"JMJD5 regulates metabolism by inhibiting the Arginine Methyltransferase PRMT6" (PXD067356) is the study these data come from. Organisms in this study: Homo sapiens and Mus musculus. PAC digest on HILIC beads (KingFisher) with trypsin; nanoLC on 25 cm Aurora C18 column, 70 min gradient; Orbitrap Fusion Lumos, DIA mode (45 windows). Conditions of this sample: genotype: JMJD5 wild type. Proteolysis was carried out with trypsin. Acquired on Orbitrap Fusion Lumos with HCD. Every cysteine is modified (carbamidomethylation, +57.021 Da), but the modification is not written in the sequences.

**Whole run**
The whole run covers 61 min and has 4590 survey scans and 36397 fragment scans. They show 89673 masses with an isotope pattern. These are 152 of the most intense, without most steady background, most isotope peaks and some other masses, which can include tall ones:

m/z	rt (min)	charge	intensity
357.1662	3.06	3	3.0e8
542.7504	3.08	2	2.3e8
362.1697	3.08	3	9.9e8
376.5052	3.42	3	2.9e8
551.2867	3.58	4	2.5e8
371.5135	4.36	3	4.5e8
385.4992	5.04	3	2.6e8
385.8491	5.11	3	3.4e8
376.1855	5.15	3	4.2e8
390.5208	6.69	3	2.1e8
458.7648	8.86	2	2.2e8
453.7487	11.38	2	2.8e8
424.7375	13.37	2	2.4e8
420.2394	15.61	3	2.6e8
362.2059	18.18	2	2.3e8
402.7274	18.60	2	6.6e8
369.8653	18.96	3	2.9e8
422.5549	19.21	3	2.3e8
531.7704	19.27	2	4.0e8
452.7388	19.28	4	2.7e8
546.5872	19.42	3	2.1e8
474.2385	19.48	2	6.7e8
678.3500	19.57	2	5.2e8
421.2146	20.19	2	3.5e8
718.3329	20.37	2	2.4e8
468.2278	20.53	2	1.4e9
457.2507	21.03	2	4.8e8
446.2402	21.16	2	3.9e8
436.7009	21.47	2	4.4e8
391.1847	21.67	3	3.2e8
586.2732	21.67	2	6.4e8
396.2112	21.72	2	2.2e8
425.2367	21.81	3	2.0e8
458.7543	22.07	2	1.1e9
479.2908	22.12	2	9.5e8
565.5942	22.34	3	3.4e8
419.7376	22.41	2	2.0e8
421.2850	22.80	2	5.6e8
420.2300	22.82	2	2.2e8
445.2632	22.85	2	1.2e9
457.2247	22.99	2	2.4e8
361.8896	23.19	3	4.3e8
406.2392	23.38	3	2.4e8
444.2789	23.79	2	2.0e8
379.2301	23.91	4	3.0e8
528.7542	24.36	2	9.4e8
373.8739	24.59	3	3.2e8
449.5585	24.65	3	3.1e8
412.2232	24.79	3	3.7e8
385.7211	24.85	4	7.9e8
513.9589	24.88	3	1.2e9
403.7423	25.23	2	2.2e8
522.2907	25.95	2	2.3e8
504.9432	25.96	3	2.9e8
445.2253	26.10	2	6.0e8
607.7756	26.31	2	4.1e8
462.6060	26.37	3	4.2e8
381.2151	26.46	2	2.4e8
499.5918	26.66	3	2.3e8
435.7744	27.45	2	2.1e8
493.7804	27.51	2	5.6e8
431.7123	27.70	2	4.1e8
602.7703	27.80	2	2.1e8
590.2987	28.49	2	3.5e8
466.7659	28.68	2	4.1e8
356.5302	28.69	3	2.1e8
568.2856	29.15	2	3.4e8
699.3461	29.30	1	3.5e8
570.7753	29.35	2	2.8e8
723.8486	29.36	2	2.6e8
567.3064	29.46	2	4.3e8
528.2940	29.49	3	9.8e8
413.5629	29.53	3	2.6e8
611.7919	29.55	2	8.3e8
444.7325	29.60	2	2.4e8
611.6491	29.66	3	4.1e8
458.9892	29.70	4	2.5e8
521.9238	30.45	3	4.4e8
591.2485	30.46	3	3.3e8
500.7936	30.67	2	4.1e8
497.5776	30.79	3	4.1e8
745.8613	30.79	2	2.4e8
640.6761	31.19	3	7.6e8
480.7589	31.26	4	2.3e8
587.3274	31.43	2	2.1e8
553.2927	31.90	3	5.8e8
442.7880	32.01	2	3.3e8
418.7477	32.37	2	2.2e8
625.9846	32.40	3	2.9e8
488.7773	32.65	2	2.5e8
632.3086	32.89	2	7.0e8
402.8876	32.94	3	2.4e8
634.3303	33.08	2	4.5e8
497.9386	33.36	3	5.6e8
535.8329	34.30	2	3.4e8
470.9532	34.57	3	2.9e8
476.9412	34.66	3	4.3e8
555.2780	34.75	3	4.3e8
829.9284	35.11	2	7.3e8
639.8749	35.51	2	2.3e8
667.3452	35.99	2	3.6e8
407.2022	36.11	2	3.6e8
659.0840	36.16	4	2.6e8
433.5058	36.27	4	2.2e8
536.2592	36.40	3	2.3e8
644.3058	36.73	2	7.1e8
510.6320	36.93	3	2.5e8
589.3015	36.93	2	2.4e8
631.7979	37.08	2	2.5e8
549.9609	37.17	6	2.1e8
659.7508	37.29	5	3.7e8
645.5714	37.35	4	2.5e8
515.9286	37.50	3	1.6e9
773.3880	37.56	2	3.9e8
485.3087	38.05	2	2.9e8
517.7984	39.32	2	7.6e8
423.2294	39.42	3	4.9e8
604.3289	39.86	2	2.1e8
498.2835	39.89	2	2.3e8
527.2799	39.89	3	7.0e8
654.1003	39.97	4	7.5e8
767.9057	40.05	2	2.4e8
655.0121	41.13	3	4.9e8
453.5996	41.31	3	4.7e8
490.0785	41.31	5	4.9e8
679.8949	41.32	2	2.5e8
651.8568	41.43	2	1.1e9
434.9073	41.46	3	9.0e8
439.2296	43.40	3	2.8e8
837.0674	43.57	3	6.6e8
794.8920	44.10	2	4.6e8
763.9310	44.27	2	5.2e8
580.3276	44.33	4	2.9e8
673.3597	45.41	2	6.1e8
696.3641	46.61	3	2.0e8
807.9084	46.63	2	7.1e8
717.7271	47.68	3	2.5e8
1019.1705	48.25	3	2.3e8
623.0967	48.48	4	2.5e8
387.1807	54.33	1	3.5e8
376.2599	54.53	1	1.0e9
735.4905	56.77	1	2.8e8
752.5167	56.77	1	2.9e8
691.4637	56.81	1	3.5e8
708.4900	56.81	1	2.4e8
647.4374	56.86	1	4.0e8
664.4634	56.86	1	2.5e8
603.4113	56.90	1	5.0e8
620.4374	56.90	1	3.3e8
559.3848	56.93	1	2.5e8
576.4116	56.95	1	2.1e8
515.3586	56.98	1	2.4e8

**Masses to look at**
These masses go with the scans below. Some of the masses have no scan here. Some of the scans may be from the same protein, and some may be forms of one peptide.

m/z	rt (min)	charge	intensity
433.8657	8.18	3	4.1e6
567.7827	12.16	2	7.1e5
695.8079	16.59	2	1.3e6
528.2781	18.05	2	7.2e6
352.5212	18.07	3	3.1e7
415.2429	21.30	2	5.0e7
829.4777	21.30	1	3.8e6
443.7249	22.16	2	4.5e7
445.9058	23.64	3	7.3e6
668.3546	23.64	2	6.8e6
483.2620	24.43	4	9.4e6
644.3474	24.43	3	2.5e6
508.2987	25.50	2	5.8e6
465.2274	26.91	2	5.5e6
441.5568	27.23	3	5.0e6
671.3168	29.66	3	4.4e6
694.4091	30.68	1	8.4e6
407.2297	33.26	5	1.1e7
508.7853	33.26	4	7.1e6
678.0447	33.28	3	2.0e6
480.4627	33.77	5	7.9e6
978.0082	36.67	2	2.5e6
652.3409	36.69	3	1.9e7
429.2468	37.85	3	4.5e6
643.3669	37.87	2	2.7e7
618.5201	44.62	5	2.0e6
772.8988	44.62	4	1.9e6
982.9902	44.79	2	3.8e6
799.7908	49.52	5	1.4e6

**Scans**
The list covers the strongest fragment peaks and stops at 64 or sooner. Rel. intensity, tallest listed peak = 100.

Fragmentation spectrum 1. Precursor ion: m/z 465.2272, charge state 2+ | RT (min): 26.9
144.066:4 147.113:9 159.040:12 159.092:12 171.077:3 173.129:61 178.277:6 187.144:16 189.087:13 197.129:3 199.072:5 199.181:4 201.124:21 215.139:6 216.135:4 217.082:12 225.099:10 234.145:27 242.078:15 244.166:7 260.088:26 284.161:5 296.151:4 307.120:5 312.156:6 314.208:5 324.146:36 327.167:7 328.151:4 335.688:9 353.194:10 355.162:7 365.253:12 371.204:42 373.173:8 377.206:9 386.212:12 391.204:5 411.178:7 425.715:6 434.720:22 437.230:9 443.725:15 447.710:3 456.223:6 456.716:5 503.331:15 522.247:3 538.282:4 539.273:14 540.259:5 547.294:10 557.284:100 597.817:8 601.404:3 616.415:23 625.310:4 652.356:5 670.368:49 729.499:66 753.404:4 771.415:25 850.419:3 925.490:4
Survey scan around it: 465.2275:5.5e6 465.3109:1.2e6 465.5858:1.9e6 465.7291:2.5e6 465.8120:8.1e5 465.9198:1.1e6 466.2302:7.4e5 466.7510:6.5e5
Fragment assignments: y1 = 147.113, y2 = 234.145, y3 = 371.204, y4 = 557.284, y5 = 670.368, y5++ = 335.688, y6 = 771.415, y6++ = 386.212, b1 = 159.040, b2 = 260.088, b3 = 373.173, y2-H2O = 216.135, y3-H2O = 353.194, y4-H2O = 539.273, y4-NH3 = 540.259, y5-H2O = 652.356, y6-H2O = 753.404, y6-H2O++ = 377.206, b2-H2O = 242.078, b3-H2O = 355.162, parent-H2O++ = 456.223, parent-NH3++ = 456.716, internal TL-CO = 187.144, internal TL-H2O = 197.129, internal TL = 215.139, internal HS = 225.099, internal WH-CO = 296.151, internal WH = 324.146, internal WHS = 411.178, internal LWH = 437.230, internal TLWH = 538.282, immonium W = 159.092
Peptide call: [Carbamyl]-DTLWHSK
P(correct): 90%

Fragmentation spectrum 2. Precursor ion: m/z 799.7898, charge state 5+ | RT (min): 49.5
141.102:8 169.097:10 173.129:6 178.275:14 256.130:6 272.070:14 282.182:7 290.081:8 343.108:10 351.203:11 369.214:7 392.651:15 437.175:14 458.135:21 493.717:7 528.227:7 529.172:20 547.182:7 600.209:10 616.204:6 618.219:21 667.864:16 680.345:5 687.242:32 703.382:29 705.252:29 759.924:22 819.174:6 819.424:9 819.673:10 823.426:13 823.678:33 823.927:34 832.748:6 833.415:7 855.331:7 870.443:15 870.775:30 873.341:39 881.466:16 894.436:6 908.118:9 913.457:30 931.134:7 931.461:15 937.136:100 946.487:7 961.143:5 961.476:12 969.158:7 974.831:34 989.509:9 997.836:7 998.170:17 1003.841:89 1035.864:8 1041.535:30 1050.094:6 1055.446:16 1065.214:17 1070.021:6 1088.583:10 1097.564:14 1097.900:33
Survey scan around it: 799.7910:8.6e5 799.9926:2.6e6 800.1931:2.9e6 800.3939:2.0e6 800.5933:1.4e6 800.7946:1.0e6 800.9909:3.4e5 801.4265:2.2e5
Fragment assignments: y11++ = 667.864, y12++ = 703.382, y13++ = 759.924, y15++ = 881.466, y17++ = 989.509, y21+++ = 832.748, y22+++ = 870.443, y23+++ = 913.457, y24+++ = 937.136, y25+++ = 974.831, y26+++ = 1003.841, y27+++ = 1041.535, y28+++ = 1065.214, y29+++ = 1097.564, b2 = 290.081, b5 = 547.182, b6 = 618.219, b7 = 705.252, b9 = 873.341, b2-H2O = 272.070, b3-H2O = 343.108, b4-H2O = 458.135, b5-H2O = 529.172, b6-H2O = 600.209, b7-H2O = 687.242, b9-H2O = 855.331, b11-H2O = 1055.446, internal PA-CO = 141.102, internal PA = 169.097, internal ASP = 256.130, internal PAL = 282.182, internal SPAL = 369.214, y22+++ isotope = 870.775, y29+++ isotope = 1097.900
Peptide call: ECADAASPALSLAELRTTCSENELAAEFTNAIRREK
P(correct): 90%

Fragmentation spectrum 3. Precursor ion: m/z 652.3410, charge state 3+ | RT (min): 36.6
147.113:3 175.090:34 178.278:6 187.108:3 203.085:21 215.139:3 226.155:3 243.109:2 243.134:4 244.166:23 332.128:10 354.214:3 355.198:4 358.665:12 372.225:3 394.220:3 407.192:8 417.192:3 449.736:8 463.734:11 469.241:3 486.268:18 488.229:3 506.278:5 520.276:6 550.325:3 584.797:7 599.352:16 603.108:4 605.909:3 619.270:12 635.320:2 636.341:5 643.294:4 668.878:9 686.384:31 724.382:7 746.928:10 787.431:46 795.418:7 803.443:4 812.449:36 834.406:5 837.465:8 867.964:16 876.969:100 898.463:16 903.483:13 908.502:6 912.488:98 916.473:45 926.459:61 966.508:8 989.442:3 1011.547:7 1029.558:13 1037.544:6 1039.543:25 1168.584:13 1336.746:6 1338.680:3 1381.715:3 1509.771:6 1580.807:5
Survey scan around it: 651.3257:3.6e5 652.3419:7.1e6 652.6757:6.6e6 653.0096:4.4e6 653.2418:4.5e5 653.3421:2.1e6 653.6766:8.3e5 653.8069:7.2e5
Fragment assignments: y1 = 147.113, y2 = 244.166, y3 = 372.225, y4 = 486.268, y5 = 599.352, y6 = 686.384, y7 = 787.431, y7++ = 394.220, y8 = 916.473, y9 = 1029.558, y12 = 1336.746, y12++ = 668.878, y13++ = 746.928, y14++ = 812.449, y15++ = 876.969, y16++ = 912.488, b2 = 203.085, b3 = 332.128, b5 = 619.270, b6++ = 358.665, b7++ = 407.192, b8 = 926.459, b8++ = 463.734, b9 = 1039.543, b9++ = 520.276, b10 = 1168.584, b10++ = 584.797, b11++ = 635.320, y2-H2O = 226.155, y3-H2O = 354.214, y3-NH3 = 355.198, y4-NH3 = 469.241, y8-H2O = 898.463, y8-H2O++ = 449.736, y9-H2O = 1011.547, y9-H2O++ = 506.278, y14-H2O++ = 803.443, y15-H2O++ = 867.964, y16-H2O++ = 903.483, a2 = 175.090, internal IE-CO = 215.139, internal NQ = 243.109, internal IE = 243.134, internal EMR = 417.192, internal AEMR = 488.229, internal PPLIE = 550.325
Peptide call: MAEMRPPLIETSINQPK
P(correct): 99%

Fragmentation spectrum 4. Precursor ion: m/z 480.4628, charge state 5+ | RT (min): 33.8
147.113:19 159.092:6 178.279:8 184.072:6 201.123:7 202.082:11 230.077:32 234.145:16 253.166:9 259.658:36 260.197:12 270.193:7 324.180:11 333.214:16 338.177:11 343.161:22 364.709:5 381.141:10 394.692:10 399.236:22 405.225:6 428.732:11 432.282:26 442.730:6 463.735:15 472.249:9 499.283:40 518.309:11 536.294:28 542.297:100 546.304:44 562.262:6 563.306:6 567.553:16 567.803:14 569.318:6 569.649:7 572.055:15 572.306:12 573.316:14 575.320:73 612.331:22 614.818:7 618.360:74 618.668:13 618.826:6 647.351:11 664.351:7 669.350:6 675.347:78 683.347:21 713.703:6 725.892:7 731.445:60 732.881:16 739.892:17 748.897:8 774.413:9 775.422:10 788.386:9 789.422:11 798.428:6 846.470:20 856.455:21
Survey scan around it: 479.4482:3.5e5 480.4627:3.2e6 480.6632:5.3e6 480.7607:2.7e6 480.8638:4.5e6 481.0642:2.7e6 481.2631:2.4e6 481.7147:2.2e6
Fragment assignments: y1 = 147.113, y2 = 260.197, y12+++ = 499.283, y13+++ = 542.297, y14+++ = 575.320, b2 = 270.193, b3 = 399.236, b4 = 546.304, b5 = 675.347, b5++ = 338.177, b6 = 774.413, b17+++ = 713.703, b2-NH3 = 253.166, a4 = 518.309, a5 = 647.351, internal RIEH = 536.294, internal REFE = 562.262
Peptide call: IREFEVETERLNSRIEHLK
P(correct): 90%
Probable co-eluting peptide: NDLWVVSK/2 at m/z 480.76, with b2 = 230.077, y2 = 234.145, y3 = 333.214, b3 = 343.161, y4 = 432.282, y5 = 618.360, y6 = 731.445, y7 = 846.470

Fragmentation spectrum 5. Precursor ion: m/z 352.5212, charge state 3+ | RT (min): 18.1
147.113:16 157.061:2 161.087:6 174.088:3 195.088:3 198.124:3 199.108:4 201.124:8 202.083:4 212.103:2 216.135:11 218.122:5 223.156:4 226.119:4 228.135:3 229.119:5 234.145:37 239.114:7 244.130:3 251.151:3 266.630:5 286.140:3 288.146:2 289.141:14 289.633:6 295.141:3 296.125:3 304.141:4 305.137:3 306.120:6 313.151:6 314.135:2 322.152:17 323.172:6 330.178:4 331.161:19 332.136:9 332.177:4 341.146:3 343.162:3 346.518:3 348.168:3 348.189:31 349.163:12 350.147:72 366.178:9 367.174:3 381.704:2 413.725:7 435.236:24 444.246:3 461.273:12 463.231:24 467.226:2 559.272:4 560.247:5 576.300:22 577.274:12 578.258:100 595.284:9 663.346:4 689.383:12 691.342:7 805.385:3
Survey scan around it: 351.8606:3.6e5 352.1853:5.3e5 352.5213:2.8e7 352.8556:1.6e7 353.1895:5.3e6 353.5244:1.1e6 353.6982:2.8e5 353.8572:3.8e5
Fragment assignments: y1 = 147.113, y2 = 234.145, y3 = 348.189, y4 = 461.273, y5 = 576.300, y6 = 689.383, y7++ = 413.725, b3 = 367.174, b5 = 595.284, y2-H2O = 216.135, y3-H2O = 330.178, y3-NH3 = 331.161, y4-NH3 = 444.246, y5-NH3 = 559.272, b2-H2O = 212.103, b3-H2O = 349.163, b3-NH3 = 350.147, b4-NH3 = 463.231, b5-H2O = 577.274, b5-NH3 = 578.258, b5-H2O++ = 289.141, b5-NH3++ = 289.633, b6-NH3 = 691.342, b7-NH3 = 805.385, parent-H2O+++ = 346.518, internal NS-CO = 174.088, internal ID-CO = 201.124, internal NS = 202.083, internal HI-CO = 223.156, internal IN = 228.135, internal ID = 229.119, internal TH = 239.114, internal HI = 251.151, internal DIN = 343.162, internal HID = 366.178, internal THID = 467.226
Peptide call: QTHIDINSK
P(correct): 99%

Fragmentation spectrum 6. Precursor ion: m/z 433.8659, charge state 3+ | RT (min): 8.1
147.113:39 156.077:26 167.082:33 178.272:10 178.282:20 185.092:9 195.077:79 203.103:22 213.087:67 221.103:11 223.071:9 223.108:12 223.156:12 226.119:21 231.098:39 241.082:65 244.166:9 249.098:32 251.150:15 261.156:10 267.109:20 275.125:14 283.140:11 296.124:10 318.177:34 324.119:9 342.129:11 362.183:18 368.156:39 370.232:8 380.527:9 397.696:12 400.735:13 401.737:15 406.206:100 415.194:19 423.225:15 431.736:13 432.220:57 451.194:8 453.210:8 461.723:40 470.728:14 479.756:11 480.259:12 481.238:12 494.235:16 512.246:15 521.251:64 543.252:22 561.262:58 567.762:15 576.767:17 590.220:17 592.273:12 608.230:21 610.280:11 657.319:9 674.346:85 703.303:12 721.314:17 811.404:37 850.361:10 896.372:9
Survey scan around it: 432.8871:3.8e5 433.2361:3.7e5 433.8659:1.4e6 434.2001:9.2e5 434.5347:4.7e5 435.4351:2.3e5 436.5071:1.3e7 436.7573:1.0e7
Fragment assignments: y1 = 147.113, y2 = 261.156, y3 = 318.177, y4 = 432.220, y5 = 561.262, y6 = 674.346, y7 = 811.404, y7++ = 406.206, y8++ = 470.728, y9++ = 521.251, y4-NH3 = 415.194, y5-H2O = 543.252, y6-NH3 = 657.319, y7-NH3++ = 397.696, y8-H2O++ = 461.723, y9-H2O++ = 512.246, y10-H2O++ = 576.767, b2-H2O = 241.082, b3-H2O = 342.129, b5-H2O = 608.230, b6-H2O = 721.314, b7-H2O = 850.361, a2 = 231.098, internal HL-CO = 223.156, internal EH-H2O = 249.098, internal HL = 251.150, internal EH = 267.109, internal TEH = 368.156, internal TEHL = 481.238, internal HLEN = 494.235
Peptide call: EETEHLENGNK
P(correct): 99%

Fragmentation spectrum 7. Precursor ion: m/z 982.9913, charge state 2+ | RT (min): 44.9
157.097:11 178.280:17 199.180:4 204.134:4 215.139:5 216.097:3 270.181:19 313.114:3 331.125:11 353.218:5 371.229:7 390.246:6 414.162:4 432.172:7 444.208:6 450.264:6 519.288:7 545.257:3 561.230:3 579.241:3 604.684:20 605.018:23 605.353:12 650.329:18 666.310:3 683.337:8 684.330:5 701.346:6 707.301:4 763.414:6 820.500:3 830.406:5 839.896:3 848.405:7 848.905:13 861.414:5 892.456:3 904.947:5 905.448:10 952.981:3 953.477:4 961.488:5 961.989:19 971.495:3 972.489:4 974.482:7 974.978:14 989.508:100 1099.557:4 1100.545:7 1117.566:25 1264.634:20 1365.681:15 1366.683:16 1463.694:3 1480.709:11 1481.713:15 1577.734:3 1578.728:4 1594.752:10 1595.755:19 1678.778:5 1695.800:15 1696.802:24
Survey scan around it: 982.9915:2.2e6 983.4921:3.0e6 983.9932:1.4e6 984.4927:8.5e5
Fragment assignments: y3 = 390.246, y4 = 519.288, y5 = 650.329, y6 = 763.414, y7 = 892.456, y8 = 989.508, y9 = 1117.566, y10 = 1264.634, y11 = 1365.681, y12 = 1480.709, y13 = 1594.752, y14 = 1695.800, y15++ = 904.947, b1 = 157.097, b2 = 270.181, b3 = 371.229, b6 = 701.346, y8-H2O = 971.495, y8-NH3 = 972.489, y9-H2O = 1099.557, y9-NH3 = 1100.545, y12-NH3 = 1463.694, y13-NH3 = 1577.734, y14-NH3 = 1678.778, y14-NH3++ = 839.896, b3-H2O = 353.218, b7-H2O = 830.406, parent-NH3++ = 974.482, internal IT = 215.139, internal TN = 216.097, internal TND-H2O = 313.114, internal TND = 331.125, internal TNDT = 432.172, internal ITND = 444.208, y15++ isotope = 905.448, parent-NH3++ isotope = 974.978, y11 isotope = 1366.683, y12 isotope = 1481.713, y13-NH3 isotope = 1578.728, y13 isotope = 1595.755, y14 isotope = 1696.802
Peptide call: [Carbamyl]-LITNDTFQPEIMERSK
P(correct): 85%

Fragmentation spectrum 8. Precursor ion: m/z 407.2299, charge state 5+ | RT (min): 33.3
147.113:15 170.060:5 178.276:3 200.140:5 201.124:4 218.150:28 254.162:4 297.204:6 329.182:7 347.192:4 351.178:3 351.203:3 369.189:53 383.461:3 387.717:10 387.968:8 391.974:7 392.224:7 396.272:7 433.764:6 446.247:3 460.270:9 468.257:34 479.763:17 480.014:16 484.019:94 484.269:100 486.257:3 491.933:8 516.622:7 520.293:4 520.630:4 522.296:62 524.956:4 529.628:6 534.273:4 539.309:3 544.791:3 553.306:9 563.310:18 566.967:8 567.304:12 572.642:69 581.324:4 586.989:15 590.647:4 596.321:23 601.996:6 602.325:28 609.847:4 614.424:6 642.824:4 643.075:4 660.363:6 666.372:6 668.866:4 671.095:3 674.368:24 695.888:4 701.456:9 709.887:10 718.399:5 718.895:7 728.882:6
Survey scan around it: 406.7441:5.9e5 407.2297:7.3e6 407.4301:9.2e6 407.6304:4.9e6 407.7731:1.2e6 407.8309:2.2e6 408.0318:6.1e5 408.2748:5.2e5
Fragment assignments: y1 = 147.113, y2 = 218.150, y3 = 347.192, y7++ = 433.764, y12+++ = 522.296, b4 = 468.257, b8++ = 534.273, b11++ = 718.399, b12+++ = 524.956, y2-H2O = 200.140, y2-NH3 = 201.124, y3-H2O = 329.182, b11-NH3++ = 709.887, internal PRD = 369.189, b11++ isotope = 718.895
Peptide call: VPRDWREQVLRHIEAK
P(correct): 99%

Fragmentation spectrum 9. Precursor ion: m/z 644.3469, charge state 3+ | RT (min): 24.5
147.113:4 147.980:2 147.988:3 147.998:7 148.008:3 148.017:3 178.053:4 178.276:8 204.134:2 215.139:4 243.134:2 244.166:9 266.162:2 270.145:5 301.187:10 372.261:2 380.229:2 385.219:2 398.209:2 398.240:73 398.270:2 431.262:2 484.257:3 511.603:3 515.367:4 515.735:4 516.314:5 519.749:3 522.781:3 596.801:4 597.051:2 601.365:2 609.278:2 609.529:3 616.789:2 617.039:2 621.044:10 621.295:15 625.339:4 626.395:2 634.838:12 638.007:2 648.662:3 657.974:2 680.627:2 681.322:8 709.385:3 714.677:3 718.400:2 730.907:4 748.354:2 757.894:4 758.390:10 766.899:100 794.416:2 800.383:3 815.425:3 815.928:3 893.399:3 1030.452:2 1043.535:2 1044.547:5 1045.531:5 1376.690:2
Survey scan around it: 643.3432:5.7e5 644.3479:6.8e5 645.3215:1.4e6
Fragment assignments: y1 = 147.113, y2 = 204.134, y3 = 301.187, y4 = 398.240, b9++ = 484.257, b13++ = 709.385, b14++ = 766.899, b15++ = 815.425, y4-H2O = 380.229, b14-H2O++ = 757.894, b14-NH3++ = 758.390, parent-H2O+++ = 638.007, b15++ isotope = 815.928
Peptide call: RPNARVGSEHSLLDPPGK at M+1
P(correct): 90%

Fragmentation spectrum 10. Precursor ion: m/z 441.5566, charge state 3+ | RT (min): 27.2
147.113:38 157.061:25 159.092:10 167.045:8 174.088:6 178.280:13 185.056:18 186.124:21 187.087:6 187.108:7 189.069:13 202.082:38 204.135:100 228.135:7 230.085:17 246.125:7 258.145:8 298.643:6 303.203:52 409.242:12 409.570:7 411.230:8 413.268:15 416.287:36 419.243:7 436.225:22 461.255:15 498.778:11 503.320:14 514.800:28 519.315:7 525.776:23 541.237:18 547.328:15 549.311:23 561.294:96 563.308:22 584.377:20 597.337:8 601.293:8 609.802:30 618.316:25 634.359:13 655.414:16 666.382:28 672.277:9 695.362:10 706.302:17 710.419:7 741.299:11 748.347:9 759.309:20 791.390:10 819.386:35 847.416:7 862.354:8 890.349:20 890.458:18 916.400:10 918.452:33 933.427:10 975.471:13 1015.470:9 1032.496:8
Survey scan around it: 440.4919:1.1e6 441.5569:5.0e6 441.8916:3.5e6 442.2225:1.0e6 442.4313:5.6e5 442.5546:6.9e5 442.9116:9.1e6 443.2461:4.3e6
Fragment assignments: y1 = 147.113, y2 = 204.135, y3 = 303.203, y4 = 416.287, y5 = 547.328, y6 = 634.359, y8++ = 461.255, y9++ = 525.776, y10++ = 561.294, y11++ = 618.316, b2 = 202.082, y2-H2O = 186.124, y2-NH3 = 187.108, y11-NH3++ = 609.802, b2-NH3 = 185.056, b5-NH3 = 541.237, b6-NH3 = 672.277, b7-NH3 = 759.309, b8-NH3 = 890.349, a2 = 174.088
Peptide call: SNAERMSMLVGK
P(correct): 99%

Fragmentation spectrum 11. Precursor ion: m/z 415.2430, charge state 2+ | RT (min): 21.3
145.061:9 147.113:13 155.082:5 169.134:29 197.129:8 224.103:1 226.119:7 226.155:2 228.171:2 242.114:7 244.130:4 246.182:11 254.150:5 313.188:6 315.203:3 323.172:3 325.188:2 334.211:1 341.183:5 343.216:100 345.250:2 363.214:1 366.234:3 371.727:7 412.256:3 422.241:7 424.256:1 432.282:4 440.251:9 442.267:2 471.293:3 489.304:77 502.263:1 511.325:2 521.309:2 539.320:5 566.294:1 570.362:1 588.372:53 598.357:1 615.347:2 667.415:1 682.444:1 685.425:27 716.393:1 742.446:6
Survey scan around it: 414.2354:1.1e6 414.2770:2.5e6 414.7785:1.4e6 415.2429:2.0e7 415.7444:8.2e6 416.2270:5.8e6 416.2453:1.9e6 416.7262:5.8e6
Fragment assignments: y1 = 147.113, y2 = 246.182, y3 = 345.250, y4 = 432.282, y5 = 489.304, y6 = 588.372, y7 = 685.425, y7++ = 343.216, y8 = 742.446, y8++ = 371.727, b2 = 145.061, b3 = 242.114, b4 = 341.183, y2-H2O = 228.171, y5-H2O = 471.293, y6-H2O = 570.362, y7-H2O = 667.415, y7-H2O++ = 334.211, y8-NH3++ = 363.214, b3-H2O = 224.103, b4-H2O = 323.172, b7-H2O = 566.294, a4 = 313.188, internal GP = 155.082, internal PV-CO = 169.134, internal PV = 197.129, internal VGS-H2O = 226.119, internal VGS = 244.130, internal GPV = 254.150, internal PVGSV = 440.251, internal PVGSVV = 539.320
Peptide call: SGPVGSVVK
P(correct): 99%

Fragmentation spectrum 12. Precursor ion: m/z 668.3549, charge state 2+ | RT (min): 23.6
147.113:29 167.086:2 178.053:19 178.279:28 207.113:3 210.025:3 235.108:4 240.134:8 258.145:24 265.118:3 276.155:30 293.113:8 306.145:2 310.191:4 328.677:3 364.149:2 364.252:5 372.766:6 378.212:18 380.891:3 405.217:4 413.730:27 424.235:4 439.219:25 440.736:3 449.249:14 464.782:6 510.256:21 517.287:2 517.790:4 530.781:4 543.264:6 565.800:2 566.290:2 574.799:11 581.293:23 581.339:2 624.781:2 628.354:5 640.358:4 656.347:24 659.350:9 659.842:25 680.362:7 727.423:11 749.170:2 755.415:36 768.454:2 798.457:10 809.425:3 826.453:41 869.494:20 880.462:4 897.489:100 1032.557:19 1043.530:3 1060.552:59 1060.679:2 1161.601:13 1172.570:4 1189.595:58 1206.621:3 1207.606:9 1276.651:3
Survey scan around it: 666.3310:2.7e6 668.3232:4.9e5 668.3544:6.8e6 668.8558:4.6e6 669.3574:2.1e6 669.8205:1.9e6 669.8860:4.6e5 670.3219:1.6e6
Fragment assignments: y1 = 147.113, y2 = 276.155, y3 = 439.219, y4 = 510.256, y5 = 581.293, y6 = 680.362, b5 = 543.264, b6 = 656.347, b6++ = 328.677, b7 = 755.415, b7++ = 378.212, b8 = 826.453, b8++ = 413.730, b9 = 897.489, b9++ = 449.249, b10 = 1060.552, b10++ = 530.781, b11 = 1189.595, y2-H2O = 258.145, y11-H2O = 1161.601, b8-NH3 = 809.425, b8-NH3++ = 405.217, b9-NH3 = 880.462, b9-NH3++ = 440.736, b10-NH3 = 1043.530, b11-NH3 = 1172.570, a6 = 628.354, a7 = 727.423, a8 = 798.457, a9 = 869.494, a10 = 1032.557, parent-H2O++ = 659.350, parent-NH3++ = 659.842, internal AY-CO = 207.113, internal AY = 235.108, internal YE-CO = 265.118, internal YE = 293.113, internal AAY = 306.145, internal AYE = 364.149
Peptide call: RANSNLVAAYEK
P(correct): 99%

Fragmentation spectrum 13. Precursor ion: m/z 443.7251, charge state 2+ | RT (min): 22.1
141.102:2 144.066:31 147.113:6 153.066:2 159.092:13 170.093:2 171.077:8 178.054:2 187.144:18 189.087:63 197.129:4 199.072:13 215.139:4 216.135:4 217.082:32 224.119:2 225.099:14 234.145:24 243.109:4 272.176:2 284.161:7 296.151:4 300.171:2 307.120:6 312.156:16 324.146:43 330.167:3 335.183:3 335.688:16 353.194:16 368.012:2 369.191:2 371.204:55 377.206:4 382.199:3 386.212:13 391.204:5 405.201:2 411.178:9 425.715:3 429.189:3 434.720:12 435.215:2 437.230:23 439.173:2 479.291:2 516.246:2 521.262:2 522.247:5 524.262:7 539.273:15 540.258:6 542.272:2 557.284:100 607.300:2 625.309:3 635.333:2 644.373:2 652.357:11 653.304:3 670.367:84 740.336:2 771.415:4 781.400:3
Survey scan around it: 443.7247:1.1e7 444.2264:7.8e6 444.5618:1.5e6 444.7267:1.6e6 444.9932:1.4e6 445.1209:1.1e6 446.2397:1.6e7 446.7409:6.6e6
Compared with scan 1, this peptide measures about 43.00 Da lighter. The peaks in common include scan 1's y1, y2, y3, y4, y5, y5++, y6 and y6++. Shifted by that mass: scan 1's b2 to 217.082, b3 to 330.167.
Fragment assignments: y1 = 147.113, y2 = 234.145, y3 = 371.204, y4 = 557.284, y5 = 670.367, y5++ = 335.688, y6 = 771.415, y6++ = 386.212, b2 = 217.082, b3 = 330.167, b4 = 516.246, b5 = 653.304, b6 = 740.336, y2-H2O = 216.135, y3-H2O = 353.194, y4-H2O = 539.273, y4-NH3 = 540.258, y5-H2O = 652.357, y6-H2O++ = 377.206, b2-H2O = 199.072, b3-H2O = 312.156, a2 = 189.087, a5 = 625.309, parent-H2O++ = 434.720, parent-NH3++ = 435.215, internal TL-CO = 187.144, internal TL-H2O = 197.129, internal TL = 215.139, internal HS = 225.099, internal LW-CO = 272.176, internal WH-CO = 296.151, internal LW = 300.171, internal WH = 324.146, internal WHS = 411.178, internal LWH = 437.230, internal LWHS = 524.262, immonium W = 159.092
Peptide call: DTLWHSK
P(correct): 99%

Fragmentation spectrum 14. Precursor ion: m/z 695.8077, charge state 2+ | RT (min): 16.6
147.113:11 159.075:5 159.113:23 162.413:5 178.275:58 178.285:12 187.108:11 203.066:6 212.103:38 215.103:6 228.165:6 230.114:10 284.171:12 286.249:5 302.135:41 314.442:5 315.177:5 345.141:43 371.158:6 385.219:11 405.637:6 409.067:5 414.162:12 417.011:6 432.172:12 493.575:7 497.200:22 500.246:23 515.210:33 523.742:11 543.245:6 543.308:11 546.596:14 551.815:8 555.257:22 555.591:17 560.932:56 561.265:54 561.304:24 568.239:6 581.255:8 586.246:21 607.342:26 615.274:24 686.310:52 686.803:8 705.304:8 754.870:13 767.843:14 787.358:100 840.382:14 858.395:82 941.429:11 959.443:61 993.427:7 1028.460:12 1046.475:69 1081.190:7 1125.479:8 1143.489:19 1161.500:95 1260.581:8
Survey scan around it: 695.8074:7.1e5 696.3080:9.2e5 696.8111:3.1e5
Fragment assignments: y1 = 147.113, y2 = 284.171, y3 = 385.219, y4 = 500.246, y5 = 615.274, y6 = 686.310, y7 = 787.358, y8 = 858.395, y9 = 959.443, y10 = 1046.475, y10++ = 523.742, y11 = 1161.500, y11++ = 581.255, y12 = 1260.581, b2 = 230.114, b3 = 345.141, b4 = 432.172, b7 = 705.304, y8-H2O = 840.382, y9-H2O = 941.429, y10-H2O = 1028.460, y11-H2O = 1143.489, b2-H2O = 212.103, b4-H2O = 414.162, b5-H2O = 515.210, b6-H2O = 586.246, parent-H2O++ = 686.803, internal VD-CO = 187.108, internal DS = 203.066, internal VD = 215.103, internal VDS = 302.135
Peptide call: [Carbamyl]-SVDSTATADDTHK
P(correct): 90%

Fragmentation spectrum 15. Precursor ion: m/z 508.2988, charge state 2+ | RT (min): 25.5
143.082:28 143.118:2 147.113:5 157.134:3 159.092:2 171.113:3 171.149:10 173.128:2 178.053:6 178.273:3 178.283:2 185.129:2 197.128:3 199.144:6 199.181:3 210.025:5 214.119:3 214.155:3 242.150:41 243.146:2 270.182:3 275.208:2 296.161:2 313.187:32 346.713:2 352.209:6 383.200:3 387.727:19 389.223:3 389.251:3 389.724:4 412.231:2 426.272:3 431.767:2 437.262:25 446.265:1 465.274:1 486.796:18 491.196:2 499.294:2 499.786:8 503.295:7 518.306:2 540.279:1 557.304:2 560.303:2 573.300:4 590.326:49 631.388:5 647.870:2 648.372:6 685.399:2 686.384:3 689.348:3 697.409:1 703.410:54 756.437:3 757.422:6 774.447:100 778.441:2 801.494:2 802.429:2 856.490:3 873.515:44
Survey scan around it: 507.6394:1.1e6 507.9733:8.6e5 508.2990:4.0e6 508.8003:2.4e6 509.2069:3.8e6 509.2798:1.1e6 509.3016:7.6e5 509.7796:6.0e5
Fragment assignments: y1 = 147.113, y2 = 275.208, y3 = 389.251, y4 = 503.295, y5 = 590.326, y6 = 703.410, y6++ = 352.209, y7 = 774.447, y7++ = 387.727, y8 = 873.515, y8++ = 437.262, b1 = 143.082, b2 = 242.150, b3 = 313.187, b4 = 426.272, y5-NH3 = 573.300, y6-H2O = 685.399, y6-NH3 = 686.384, y7-H2O = 756.437, y7-NH3 = 757.422, y8-NH3 = 856.490, a2 = 214.155, parent-H2O++ = 499.294, parent-NH3++ = 499.786, internal VA-CO = 143.118, internal AL-CO = 157.134, internal VA = 171.113, internal AL = 185.129, internal NK = 243.146
Peptide call: [Carbamyl]-VVALSNNKK
P(correct): 85%

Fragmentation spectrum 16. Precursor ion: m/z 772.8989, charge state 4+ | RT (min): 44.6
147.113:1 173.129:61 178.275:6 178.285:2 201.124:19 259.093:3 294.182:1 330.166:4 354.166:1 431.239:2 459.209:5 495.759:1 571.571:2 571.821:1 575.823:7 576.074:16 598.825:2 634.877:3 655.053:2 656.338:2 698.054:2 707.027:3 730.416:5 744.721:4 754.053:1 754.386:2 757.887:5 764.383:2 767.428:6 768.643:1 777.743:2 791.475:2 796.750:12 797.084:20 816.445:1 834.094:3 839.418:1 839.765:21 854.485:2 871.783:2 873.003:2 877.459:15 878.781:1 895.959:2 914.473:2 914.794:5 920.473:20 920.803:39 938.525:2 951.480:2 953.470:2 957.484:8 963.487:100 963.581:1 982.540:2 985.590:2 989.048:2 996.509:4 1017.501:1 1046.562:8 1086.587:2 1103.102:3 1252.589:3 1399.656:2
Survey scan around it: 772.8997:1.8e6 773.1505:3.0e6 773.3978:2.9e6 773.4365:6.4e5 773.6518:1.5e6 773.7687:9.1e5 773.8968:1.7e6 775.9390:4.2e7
Fragment assignments: y1 = 147.113, y6++ = 431.239, y7++ = 495.759, y12++ = 757.887, y13++ = 839.418, y14++ = 895.959, y15++ = 953.470, y17+++ = 707.027, y18+++ = 744.721, y19+++ = 777.743, y20+++ = 796.750, y21+++ = 839.765, y22+++ = 877.459, y23+++ = 920.473, y24+++ = 963.487, y25+++ = 996.509, b2 = 201.124, b3 = 330.166, b4 = 459.209, a2 = 173.129, parent-NH3++++ = 768.643, internal EE = 259.093, y20+++ isotope = 797.084, y23+++ isotope = 920.803
Peptide call: TVEEIEGVLGRDLYPNLAEERSRWEK
P(correct): 99%

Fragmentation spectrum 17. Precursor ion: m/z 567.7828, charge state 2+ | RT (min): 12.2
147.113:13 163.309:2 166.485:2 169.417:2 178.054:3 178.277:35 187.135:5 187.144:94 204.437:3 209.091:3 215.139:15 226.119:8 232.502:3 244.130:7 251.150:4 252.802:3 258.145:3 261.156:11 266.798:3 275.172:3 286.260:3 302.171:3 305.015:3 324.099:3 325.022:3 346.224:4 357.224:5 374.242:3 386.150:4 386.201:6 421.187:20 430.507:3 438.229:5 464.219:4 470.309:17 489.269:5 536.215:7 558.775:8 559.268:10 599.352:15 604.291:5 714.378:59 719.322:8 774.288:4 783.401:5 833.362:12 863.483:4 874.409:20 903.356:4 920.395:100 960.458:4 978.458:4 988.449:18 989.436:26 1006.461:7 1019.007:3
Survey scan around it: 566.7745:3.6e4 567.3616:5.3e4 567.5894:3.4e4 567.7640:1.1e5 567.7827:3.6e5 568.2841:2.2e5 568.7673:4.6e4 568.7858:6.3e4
Fragment assignments: y1 = 147.113, y2 = 261.156, y3 = 421.187, y4 = 536.215, y8 = 978.458, b3 = 357.224, b4 = 470.309, b5 = 599.352, b6 = 714.378, b7 = 874.409, b8 = 988.449, y2-NH3 = 244.130, a8 = 960.458, parent-H2O++ = 558.775, parent-NH3++ = 559.268
Peptide call: RTVIEDCNK
P(correct): 99%

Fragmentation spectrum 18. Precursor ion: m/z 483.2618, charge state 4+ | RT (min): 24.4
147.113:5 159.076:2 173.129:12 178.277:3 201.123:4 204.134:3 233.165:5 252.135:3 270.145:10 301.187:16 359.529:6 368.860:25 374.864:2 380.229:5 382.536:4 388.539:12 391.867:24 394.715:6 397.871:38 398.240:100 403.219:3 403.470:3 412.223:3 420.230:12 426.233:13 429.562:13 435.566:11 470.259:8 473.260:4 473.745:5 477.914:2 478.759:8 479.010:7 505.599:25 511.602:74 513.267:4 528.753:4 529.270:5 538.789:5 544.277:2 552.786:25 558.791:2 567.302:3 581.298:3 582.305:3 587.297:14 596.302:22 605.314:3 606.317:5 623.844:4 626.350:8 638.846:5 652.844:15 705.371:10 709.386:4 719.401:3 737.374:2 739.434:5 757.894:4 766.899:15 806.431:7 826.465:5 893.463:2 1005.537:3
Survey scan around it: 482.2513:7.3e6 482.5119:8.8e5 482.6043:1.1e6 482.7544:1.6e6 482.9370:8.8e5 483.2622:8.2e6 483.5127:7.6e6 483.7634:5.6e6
Fragment assignments: y1 = 147.113, y2 = 204.134, y3 = 301.187, y4 = 398.240, y5 = 513.267, y6 = 626.350, y7 = 739.434, y8 = 826.465, b10++ = 552.786, b10+++ = 368.860, b11++ = 596.302, b11+++ = 397.871, b12++ = 652.844, b12+++ = 435.566, b13++ = 709.386, b13+++ = 473.260, b14++ = 766.899, b14+++ = 511.602, y4-H2O = 380.229, y11-H2O++ = 581.298, b10-NH3++ = 544.277, b11-H2O++ = 587.297, b14-H2O++ = 757.894, parent-H2O++++ = 478.759, parent-NH3++++ = 479.010, internal SL-CO = 173.129, internal SL = 201.123, internal PPG = 252.135
Peptide call: RPNARVGSEHSLLDPPGK
P(correct): 90%

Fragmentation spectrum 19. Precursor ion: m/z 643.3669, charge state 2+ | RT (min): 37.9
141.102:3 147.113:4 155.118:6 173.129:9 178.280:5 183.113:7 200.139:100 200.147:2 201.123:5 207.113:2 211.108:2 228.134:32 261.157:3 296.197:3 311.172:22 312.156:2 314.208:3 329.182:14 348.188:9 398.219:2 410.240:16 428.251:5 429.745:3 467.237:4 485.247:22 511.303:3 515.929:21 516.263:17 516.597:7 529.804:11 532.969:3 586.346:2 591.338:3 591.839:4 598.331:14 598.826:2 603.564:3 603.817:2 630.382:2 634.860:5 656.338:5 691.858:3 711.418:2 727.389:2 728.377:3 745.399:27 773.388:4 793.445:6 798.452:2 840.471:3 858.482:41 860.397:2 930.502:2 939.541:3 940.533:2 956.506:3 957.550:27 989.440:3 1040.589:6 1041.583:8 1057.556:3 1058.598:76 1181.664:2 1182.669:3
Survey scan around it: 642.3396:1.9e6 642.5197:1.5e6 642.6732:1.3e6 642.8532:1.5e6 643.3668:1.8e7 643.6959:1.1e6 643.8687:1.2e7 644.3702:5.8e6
Fragment assignments: y1 = 147.113, y2 = 261.157, y3 = 348.188, y4 = 485.247, y5 = 598.331, y6 = 745.399, y7 = 858.482, y7++ = 429.745, y8 = 957.550, y9 = 1058.598, y9++ = 529.804, y10++ = 586.346, b2 = 228.134, b3 = 329.182, b4 = 428.251, y4-H2O = 467.237, y6-H2O = 727.389, y6-NH3 = 728.377, y7-H2O = 840.471, y8-H2O = 939.541, y8-NH3 = 940.533, y9-H2O = 1040.589, y9-NH3 = 1041.583, b2-NH3 = 211.108, b3-H2O = 311.172, b3-NH3 = 312.156, b4-H2O = 410.240, a2 = 200.139, parent-NH3++ = 634.860, internal TV-CO = 173.129, internal TV-H2O = 183.113, internal TV = 201.123, internal ITV-H2O = 296.197, internal ITV = 314.208, internal FLH = 398.219, internal LFLH = 511.303
Peptide call: NITVLFLHSNK
P(correct): 99%

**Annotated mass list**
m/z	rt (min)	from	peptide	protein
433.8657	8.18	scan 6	EETEHLENGNK	ERBIN
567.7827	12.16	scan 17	RTVIEDCNK	NUF2
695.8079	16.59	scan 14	[Carbamyl]-SVDSTATADDTHK	ERBIN
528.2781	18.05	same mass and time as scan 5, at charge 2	QTHIDINSK	ERBIN
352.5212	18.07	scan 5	QTHIDINSK	ERBIN
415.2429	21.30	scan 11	SGPVGSVVK	ERBIN
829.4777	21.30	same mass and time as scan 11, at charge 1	SGPVGSVVK	ERBIN
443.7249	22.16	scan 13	DTLWHSK	ERBIN
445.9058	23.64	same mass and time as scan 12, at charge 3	RANSNLVAAYEK	MCC
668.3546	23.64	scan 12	RANSNLVAAYEK	MCC
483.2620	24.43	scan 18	RPNARVGSEHSLLDPPGK	ERBIN
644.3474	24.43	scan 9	RPNARVGSEHSLLDPPGK at M+1	ERBIN
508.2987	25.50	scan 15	[Carbamyl]-VVALSNNKK	ERBIN
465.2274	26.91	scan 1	[Carbamyl]-DTLWHSK	ERBIN
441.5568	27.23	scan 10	SNAERMSMLVGK	MCC
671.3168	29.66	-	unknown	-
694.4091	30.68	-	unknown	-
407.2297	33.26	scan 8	VPRDWREQVLRHIEAK	ERBIN
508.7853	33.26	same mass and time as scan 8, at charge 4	VPRDWREQVLRHIEAK	ERBIN
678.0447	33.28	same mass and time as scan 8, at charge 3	VPRDWREQVLRHIEAK	ERBIN
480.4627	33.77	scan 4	IREFEVETERLNSRIEHLK	MCC
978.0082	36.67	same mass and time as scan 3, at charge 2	MAEMRPPLIETSINQPK	ERBIN
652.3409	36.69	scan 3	MAEMRPPLIETSINQPK	ERBIN
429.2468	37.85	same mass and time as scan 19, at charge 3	NITVLFLHSNK	ERBIN
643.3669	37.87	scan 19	NITVLFLHSNK	ERBIN
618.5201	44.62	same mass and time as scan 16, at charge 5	TVEEIEGVLGRDLYPNLAEERSRWEK	MCC
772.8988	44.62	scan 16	TVEEIEGVLGRDLYPNLAEERSRWEK	MCC
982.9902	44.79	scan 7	[Carbamyl]-LITNDTFQPEIMERSK	ERBIN
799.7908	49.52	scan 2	ECADAASPALSLAELRTTCSENELAAEFTNAIRREK	MCC

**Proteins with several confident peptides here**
- Scans 1, 3, 5, 6, 7, 8, 9, 11, 13, 14, 15, 18 and 19: 11 peptides of Erbin (ERBIN, Q96RT1). These scans cover residues 346-356, 609-634, 686-694, 747-759, 770-785, 802-812, 861-869, 989-995, 1172-1189 and 1192-1207 of its 1412 residues.
- Scans 2, 4, 10, 12 and 16: 5 peptides of Colorectal mutant cancer protein (MCC, P23508). These scans cover residues 208-233, 393-411, 426-437, 696-731 and 767-778 of its 829 residues.